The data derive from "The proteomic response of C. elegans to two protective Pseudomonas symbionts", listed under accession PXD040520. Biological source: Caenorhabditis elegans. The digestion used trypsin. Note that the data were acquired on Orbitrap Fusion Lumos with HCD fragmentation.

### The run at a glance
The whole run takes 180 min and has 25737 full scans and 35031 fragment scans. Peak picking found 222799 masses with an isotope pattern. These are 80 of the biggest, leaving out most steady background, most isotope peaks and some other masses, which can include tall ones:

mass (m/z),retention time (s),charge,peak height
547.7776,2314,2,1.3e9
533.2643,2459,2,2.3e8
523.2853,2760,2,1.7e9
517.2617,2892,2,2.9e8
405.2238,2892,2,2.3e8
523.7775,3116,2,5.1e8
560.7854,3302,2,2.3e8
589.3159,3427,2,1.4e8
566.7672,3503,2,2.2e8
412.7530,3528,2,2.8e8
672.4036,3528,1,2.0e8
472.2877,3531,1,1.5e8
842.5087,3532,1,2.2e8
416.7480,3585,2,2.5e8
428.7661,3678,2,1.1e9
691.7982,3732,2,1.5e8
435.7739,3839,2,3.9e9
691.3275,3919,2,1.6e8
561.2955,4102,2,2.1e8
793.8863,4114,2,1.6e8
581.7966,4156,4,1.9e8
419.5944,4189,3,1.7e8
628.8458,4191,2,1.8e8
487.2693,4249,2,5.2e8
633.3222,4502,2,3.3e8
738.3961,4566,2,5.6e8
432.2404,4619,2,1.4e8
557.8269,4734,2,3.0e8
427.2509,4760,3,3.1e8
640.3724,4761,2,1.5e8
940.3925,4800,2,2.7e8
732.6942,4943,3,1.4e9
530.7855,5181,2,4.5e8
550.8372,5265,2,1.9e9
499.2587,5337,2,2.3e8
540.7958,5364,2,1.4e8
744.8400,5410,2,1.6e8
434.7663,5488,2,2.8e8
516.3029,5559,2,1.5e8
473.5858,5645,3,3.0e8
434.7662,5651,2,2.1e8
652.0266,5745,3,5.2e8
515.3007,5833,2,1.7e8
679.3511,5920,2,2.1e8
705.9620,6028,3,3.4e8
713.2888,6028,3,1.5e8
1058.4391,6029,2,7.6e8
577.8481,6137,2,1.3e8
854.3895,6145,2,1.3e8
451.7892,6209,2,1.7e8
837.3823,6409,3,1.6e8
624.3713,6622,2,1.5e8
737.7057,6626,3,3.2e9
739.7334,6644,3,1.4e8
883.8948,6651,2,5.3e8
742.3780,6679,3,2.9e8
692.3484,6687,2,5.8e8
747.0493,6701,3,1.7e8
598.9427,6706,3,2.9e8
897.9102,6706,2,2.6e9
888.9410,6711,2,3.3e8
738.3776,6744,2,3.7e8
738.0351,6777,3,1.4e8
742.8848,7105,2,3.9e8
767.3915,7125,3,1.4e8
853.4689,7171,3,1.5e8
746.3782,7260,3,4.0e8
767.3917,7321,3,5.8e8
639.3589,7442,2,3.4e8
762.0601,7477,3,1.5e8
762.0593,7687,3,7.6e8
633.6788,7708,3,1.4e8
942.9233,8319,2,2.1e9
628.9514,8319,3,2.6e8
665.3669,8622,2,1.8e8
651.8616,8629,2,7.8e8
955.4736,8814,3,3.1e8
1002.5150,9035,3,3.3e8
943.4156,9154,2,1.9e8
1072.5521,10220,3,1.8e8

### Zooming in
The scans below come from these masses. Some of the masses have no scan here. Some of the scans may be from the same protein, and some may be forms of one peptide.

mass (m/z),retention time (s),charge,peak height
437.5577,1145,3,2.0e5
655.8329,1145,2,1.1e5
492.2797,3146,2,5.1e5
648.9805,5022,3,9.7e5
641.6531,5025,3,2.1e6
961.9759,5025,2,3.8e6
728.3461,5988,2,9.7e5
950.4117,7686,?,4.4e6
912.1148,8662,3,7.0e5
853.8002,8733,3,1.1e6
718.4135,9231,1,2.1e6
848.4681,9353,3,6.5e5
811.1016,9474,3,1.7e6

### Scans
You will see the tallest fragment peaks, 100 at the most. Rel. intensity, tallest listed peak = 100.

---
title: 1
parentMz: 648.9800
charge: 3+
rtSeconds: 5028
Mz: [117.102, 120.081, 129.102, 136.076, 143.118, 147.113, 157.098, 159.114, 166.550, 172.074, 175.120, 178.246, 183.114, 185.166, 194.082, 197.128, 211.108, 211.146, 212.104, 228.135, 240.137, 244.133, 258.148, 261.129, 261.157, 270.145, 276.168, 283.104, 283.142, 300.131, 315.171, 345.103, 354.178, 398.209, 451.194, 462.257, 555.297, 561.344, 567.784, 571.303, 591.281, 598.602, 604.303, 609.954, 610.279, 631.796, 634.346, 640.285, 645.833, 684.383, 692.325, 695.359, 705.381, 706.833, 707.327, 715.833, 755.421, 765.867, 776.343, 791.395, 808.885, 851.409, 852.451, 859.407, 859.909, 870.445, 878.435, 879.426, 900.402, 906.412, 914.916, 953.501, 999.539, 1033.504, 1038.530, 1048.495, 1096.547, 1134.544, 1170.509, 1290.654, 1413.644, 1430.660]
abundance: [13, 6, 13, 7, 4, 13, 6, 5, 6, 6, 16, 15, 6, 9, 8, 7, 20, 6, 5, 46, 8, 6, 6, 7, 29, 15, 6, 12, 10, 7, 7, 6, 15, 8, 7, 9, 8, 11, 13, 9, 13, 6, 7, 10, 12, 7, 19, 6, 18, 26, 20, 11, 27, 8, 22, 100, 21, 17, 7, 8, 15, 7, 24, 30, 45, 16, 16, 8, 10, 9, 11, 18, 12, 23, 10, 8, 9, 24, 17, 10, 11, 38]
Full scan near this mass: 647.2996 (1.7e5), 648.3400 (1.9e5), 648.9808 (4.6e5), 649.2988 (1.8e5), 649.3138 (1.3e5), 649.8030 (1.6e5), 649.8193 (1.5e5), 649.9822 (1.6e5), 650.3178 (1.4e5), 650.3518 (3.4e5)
Peptide: unknown

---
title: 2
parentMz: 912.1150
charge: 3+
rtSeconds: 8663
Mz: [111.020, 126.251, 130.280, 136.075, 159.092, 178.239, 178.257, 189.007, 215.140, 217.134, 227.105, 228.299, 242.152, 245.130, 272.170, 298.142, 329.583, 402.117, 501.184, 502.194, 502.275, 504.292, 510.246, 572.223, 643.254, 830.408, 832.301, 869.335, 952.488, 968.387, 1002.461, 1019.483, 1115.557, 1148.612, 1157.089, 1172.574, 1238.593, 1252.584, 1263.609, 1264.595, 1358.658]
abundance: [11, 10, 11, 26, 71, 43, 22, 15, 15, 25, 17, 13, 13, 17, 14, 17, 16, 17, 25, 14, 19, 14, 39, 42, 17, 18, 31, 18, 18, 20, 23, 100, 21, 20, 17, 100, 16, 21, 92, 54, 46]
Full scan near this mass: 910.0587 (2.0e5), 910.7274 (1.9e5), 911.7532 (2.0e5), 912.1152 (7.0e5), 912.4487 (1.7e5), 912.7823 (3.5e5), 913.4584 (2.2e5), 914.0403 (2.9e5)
Peptide: LGPHVVGYEYGWIPFPEAANFDAGK
Est. probability: 90%
Alternatives: none
Annotated peaks:
Imm-Y: 136.08
Imm-W: 159.09
internal PF-CO: 217.13
internal PE: 227.11
internal PF: 245.13
internal PEA: 298.14
b5: 504.29
y10^2: 510.25
b9: 952.49
y10-NH3: 1002.46
y10: 1019.48
b10: 1115.56
b11: 1172.57
y12: 1263.61
b12: 1358.66

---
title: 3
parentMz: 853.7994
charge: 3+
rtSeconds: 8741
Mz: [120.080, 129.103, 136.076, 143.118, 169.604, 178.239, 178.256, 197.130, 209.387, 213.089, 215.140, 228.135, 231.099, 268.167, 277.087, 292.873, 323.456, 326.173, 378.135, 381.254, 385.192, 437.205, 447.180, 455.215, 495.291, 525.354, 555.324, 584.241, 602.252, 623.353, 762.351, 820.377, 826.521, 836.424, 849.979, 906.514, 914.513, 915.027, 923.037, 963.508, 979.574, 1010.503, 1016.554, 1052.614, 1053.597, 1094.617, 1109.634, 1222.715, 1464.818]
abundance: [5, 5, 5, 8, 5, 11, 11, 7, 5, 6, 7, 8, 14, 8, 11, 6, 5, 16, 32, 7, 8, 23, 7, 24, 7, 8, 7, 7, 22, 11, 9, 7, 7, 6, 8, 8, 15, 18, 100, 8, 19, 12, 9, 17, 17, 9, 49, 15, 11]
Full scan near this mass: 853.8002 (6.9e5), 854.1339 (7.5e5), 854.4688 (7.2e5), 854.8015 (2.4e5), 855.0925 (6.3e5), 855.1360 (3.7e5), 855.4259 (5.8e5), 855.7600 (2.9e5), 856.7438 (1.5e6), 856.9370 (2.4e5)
Peptide: [Gln->pyro-Glu]-QITEM[Oxidation]LPGILNQLGPESLTHLKK
Est. probability: 90%
Alternatives: none
Annotated peaks:
y1-H2O: 129.10
a2: 197.13
internal TE-H2O: 213.09
internal IT: 215.14
internal LN: 228.14
internal TE: 231.10
internal LPG: 268.17
internal EM[Oxidation]: 277.09
b3: 326.17
internal TEM[Oxidation]: 378.14
internal LPGI: 381.25
b4-H2O: 437.21
b4: 455.22
internal PGILN: 495.29
y4: 525.35
y10^2: 555.32
b5-H2O: 584.24
b5: 602.25
internal PGILNQ: 623.35
y7: 826.52
y17-NH3^2: 914.51
y17^2: 923.04
y18^2: 979.57
y9: 1052.61
y10: 1109.63
y11: 1222.72
y13: 1464.82

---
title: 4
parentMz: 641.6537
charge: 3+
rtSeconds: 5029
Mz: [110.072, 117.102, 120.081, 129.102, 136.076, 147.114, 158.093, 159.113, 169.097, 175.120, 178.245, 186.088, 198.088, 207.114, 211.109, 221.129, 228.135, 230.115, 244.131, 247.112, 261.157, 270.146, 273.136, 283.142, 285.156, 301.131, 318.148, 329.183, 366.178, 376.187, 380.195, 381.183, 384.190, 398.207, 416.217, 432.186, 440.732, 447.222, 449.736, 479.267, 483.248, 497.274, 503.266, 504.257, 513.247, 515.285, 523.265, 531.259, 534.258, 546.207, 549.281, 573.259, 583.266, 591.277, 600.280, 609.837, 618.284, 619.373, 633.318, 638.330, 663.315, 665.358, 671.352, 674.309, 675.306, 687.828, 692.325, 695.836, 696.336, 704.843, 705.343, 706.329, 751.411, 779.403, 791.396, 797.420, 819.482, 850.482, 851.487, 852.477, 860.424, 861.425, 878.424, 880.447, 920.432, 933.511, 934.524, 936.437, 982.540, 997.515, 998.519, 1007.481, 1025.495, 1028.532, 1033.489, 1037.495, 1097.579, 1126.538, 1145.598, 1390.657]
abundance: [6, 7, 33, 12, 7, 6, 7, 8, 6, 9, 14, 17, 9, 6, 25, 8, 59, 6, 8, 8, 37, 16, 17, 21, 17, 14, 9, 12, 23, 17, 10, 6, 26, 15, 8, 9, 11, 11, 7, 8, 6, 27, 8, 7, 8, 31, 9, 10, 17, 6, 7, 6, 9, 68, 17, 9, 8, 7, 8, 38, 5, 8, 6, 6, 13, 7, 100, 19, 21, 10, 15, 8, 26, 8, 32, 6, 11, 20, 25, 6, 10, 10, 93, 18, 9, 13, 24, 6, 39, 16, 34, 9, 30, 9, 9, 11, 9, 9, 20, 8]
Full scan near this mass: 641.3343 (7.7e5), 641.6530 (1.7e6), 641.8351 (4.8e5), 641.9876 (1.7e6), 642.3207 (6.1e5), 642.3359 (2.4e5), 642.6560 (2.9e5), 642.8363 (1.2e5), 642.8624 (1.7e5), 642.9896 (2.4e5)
Peptide: VQTSVPANTFSVTGSADNK
Est. probability: 99%
Alternatives: none
Annotated peaks:
Imm-F: 120.08
y1-H2O: 129.10
y1: 147.11
internal AN-CO: 158.09
internal PA: 169.10
internal AN: 186.09
b2-NH3: 211.11
b2: 228.14
internal QT: 230.12
y2-NH3: 244.13
y2: 261.16
internal PAN: 283.14
b3: 329.18
y3: 376.19
internal PANT: 384.19
b4-H2O: 398.21
b4: 416.22
y4: 447.22
b5-H2O: 497.27
y10^2: 513.25
b5: 515.29
internal PANTF: 531.26
y5: 534.26
y6-H2O: 573.26
y6: 591.28
b7-H2O: 665.36
y7-H2O: 674.31
y7: 692.33
y14-H2O^2: 695.84
y14-NH3^2: 696.34
y14^2: 704.84
y14^2 M+1: 705.34
b8-H2O: 779.40
y8: 791.40
b8: 797.42
y9-H2O: 860.42
y9-H2O M+1: 861.43
y9: 878.42
b9-H2O: 880.45
y10-H2O: 1007.48
y10: 1025.50
y11: 1126.54
y14-H2O: 1390.66

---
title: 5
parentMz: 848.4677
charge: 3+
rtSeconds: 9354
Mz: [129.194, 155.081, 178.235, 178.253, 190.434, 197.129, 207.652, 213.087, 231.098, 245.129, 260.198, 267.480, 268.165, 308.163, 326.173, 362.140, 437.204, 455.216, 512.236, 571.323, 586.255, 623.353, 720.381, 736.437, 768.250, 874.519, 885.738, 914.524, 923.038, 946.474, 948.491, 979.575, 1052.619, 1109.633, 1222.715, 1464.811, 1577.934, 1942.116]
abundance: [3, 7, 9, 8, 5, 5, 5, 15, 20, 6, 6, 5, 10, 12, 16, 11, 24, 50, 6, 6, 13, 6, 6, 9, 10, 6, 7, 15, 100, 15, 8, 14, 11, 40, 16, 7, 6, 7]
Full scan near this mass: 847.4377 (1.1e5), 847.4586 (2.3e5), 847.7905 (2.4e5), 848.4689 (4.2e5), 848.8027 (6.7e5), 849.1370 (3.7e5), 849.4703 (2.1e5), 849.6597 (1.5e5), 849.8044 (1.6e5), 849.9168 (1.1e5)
Against scan 3, this peptide measures about 16.00 Da lighter. Shared peaks include scan 3's b3, b4, y9, y10, y11, y13, y17^2 and y18^2. Moved by the same mass: scan 3's b5 to 586.26.
Peptide: [Gln->pyro-Glu]-QITEMLPGILNQLGPESLTHLKK
Est. probability: 90%
Alternatives: none
Annotated peaks:
internal PG: 155.08
a2: 197.13
internal TE-H2O: 213.09
internal TE: 231.10
internal LPG: 268.17
b3-H2O: 308.16
b3: 326.17
internal TEM: 362.14
b4-H2O: 437.20
b4: 455.22
b5: 586.26
internal PGILNQ: 623.35
y16^2: 874.52
y17-NH3^2: 914.52
y17^2: 923.04
b9-H2O: 948.49
y18^2: 979.58
y9: 1052.62
y10: 1109.63
y11: 1222.72
y13: 1464.81

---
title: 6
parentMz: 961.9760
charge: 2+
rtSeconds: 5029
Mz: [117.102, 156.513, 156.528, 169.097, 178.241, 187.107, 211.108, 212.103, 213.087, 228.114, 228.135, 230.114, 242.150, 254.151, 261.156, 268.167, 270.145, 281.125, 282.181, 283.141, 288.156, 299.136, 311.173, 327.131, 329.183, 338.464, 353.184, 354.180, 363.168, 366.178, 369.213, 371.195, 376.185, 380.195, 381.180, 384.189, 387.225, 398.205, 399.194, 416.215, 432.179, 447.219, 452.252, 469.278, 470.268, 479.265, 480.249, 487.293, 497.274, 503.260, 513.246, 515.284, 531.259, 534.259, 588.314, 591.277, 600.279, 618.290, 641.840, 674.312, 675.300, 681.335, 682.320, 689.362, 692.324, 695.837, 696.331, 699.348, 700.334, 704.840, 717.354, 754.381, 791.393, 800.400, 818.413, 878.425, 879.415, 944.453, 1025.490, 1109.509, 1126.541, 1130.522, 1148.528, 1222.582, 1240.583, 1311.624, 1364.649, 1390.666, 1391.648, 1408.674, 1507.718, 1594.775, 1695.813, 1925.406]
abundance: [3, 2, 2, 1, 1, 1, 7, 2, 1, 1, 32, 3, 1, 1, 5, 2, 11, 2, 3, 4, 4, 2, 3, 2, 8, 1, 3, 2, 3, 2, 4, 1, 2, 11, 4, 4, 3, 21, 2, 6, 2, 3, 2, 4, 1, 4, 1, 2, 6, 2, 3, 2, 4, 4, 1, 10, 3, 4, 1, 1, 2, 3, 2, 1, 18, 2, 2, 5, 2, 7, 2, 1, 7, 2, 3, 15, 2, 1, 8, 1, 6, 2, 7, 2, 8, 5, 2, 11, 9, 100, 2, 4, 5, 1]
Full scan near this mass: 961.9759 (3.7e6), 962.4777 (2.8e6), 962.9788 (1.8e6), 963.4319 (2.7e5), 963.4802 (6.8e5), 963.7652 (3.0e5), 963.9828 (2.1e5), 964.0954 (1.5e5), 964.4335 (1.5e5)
Same neutral mass as scan 4, in a different charge state and at about the same time. Recurring here: scan 4's y6, y7, y8, y9, y10, y10^2, y11 and y14^2.
Peptide: VQTSVPANTFSVTGSADNK
Est. probability: 99%
Alternatives: none
Annotated peaks:
internal PA: 169.10
internal SV: 187.11
b2-NH3: 211.11
internal QT-H2O: 212.10
b2: 228.14
internal QT: 230.11
y2: 261.16
internal VPA: 268.17
internal TSV-H2O: 270.15
internal PAN: 283.14
internal TSV: 288.16
b3-H2O: 311.17
b3: 329.18
internal NTF: 363.17
y3: 376.19
internal PANT: 384.19
b4-H2O: 398.21
b4-NH3: 399.19
b4: 416.22
y4: 447.22
a5: 487.29
b5-H2O: 497.27
y10^2: 513.25
b5: 515.28
internal PANTF: 531.26
y5: 534.26
y6: 591.28
internal PANTFS: 618.29
y7-H2O: 674.31
y7-NH3: 675.30
y7: 692.32
y14-H2O^2: 695.84
y14-NH3^2: 696.33
y14^2: 704.84
y15^2: 754.38
y8: 791.39
y9: 878.43
y10: 1025.49
y11-NH3: 1109.51
y11: 1126.54
y12-H2O: 1222.58
y12: 1240.58
y13: 1311.62
y14-H2O: 1390.67
y14-NH3: 1391.65
y14: 1408.67
y16: 1594.78
y17: 1695.81

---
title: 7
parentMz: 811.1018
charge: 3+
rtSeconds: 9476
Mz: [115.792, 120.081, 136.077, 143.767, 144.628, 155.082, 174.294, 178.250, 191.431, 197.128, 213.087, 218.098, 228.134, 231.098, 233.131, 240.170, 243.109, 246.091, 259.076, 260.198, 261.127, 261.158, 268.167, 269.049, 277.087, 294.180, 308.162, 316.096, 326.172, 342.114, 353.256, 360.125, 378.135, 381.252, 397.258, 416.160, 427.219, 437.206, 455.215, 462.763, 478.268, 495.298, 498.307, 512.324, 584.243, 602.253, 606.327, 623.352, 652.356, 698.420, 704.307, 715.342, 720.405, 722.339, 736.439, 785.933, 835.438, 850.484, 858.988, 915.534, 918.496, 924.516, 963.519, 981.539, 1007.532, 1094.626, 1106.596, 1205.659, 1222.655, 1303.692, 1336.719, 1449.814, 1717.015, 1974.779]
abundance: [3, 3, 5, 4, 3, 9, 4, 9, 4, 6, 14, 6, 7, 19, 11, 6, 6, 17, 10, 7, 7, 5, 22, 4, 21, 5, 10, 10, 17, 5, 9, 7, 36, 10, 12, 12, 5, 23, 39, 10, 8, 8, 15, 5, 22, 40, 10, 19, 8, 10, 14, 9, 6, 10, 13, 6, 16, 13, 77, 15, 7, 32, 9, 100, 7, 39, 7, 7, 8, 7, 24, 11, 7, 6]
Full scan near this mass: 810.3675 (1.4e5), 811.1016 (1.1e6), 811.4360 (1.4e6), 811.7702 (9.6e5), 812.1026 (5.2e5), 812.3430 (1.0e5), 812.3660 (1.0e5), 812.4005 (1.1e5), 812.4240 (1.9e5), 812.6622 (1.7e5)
Compared with scan 3, this peptide measures about 128.09 Da lighter. Recurring here: that scan's b3, b4 and b5. Shifted by that mass: scan 3's y4 to 397.26 (y3 here), y7 to 698.42 (y6 here), y9 to 924.52 (y8 here), y10 to 981.54 (y9 here), y11 to 1094.63 (y10 here).
Peptide: [Gln->pyro-Glu]-QITEM[Oxidation]LPGILNQLGPESLTHLK
Est. probability: 99%
Alternatives: none
Annotated peaks:
internal PG: 155.08
a2: 197.13
internal TE-H2O: 213.09
internal LN: 228.13
internal TE: 231.10
internal M[Oxidation]L-CO: 233.13
internal NQ: 243.11
internal EM[Oxidation]-H2O: 259.08
y2: 260.20
internal M[Oxidation]L: 261.13
internal LPG: 268.17
internal EM[Oxidation]: 277.09
b3-H2O: 308.16
b3: 326.17
internal TEM[Oxidation]-H2O: 360.13
internal TEM[Oxidation]: 378.14
internal LPGI: 381.25
y3: 397.26
a4: 427.22
b4-H2O: 437.21
b4: 455.22
y8^2: 462.76
internal PGILN: 495.30
y4: 498.31
b5-H2O: 584.24
b5: 602.25
internal PGILNQ: 623.35
y6: 698.42
b6: 715.34
y16-NH3^2: 850.48
y16^2: 858.99
y17^2: 915.53
b9-CH4SO: 918.50
y8: 924.52
y9: 981.54
y10: 1094.63
y11-NH3: 1205.66
y12: 1336.72
y13: 1449.81

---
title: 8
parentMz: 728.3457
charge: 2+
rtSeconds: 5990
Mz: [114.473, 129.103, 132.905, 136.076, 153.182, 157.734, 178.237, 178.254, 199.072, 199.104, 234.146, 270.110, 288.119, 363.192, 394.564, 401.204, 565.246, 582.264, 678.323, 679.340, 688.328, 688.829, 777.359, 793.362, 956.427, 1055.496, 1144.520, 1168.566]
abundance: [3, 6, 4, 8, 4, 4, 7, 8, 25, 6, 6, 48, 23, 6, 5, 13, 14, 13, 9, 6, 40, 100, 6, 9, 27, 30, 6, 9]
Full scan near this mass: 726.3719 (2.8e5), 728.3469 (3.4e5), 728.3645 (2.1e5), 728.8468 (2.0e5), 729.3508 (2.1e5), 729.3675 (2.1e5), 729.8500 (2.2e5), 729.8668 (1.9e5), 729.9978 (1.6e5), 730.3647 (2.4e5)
Peptide: DTAIVYDISDESK
Est. probability: 99%
Alternatives: none
Annotated peaks:
y1-H2O: 129.10
Imm-Y: 136.08
b2-H2O: 199.07
y2: 234.15
b3-H2O: 270.11
b3: 288.12
y3: 363.19
b4: 401.20
y5: 565.25
y6: 678.32
y7: 793.36
y8: 956.43
y9: 1055.50
y10: 1168.57

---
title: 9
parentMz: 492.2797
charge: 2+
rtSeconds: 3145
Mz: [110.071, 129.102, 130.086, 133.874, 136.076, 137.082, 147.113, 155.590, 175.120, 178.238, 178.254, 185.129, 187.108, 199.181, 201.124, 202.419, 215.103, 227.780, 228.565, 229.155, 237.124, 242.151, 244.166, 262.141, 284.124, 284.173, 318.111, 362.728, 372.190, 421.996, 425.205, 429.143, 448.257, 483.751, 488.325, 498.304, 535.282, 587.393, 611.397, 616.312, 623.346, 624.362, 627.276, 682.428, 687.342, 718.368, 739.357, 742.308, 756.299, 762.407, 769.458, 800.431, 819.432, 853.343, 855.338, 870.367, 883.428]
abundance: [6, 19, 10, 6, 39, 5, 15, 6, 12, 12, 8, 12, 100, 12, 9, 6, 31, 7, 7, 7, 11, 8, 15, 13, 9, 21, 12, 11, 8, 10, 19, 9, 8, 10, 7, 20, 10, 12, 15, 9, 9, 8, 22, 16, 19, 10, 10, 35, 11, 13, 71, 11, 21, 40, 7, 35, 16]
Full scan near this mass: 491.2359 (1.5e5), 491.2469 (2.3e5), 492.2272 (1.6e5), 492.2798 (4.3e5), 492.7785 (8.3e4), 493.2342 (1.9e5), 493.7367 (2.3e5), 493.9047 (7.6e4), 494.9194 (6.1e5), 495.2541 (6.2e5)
Peptide: DVSAITLHK
Est. probability: 99%
Alternatives: none
Annotated peaks:
Imm-H: 110.07
y1-H2O: 129.10
y1-NH3: 130.09
y1: 147.11
a2: 187.11
b2: 215.10
b3-H2O: 284.12
y2: 284.17
y4: 498.30
y6: 682.43
y7: 769.46
b8-H2O: 819.43

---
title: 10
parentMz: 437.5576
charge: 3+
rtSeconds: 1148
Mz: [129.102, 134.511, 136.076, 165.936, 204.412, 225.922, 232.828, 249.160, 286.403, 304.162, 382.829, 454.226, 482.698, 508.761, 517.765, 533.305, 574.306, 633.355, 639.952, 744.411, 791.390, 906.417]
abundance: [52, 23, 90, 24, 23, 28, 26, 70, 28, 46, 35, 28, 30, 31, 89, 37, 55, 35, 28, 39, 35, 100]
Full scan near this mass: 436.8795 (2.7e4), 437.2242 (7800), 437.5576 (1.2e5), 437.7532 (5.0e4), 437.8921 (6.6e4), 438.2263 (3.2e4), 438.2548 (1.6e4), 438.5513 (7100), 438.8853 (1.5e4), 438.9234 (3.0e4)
Peptide: YLKDEETKER
Est. probability: 99%
Alternatives: none
Annotated peaks:
Imm-Y: 136.08
a2: 249.16
y2: 304.16
y8^2: 517.77
y4: 533.31
y9^2: 574.31
y6: 791.39
y7: 906.42

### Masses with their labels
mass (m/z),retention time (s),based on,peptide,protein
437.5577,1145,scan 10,YLKDEETKER,stt-3
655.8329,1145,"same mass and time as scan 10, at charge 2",YLKDEETKER,stt-3
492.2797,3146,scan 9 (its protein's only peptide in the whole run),DVSAITLHK,Store-operated calcium entry-associated regulatory factor (Q22254) (rests on one peptide)
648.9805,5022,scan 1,unknown,-
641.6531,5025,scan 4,VQTSVPANTFSVTGSADNK,icd-1
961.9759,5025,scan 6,VQTSVPANTFSVTGSADNK,icd-1
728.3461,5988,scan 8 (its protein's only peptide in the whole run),DTAIVYDISDESK,ddi-1 (rests on one peptide)
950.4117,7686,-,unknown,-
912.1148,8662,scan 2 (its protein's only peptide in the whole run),LGPHVVGYEYGWIPFPEAANFDAGK,nsph-4.2 (rests on one peptide)
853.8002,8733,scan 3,[Gln->pyro-Glu]-QITEM[Oxidation]LPGILNQLGPESLTHLKK,icd-1
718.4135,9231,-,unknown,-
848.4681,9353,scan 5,[Gln->pyro-Glu]-QITEMLPGILNQLGPESLTHLKK,icd-1
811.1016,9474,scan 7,[Gln->pyro-Glu]-QITEM[Oxidation]LPGILNQLGPESLTHLK,icd-1

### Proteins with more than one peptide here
- Scans 3, 4, 5, 6 and 7: 3 peptides of Transcription factor BTF3 homolog (icd-1, Q18885). These scans cover residues 81-122 of its 161 residues.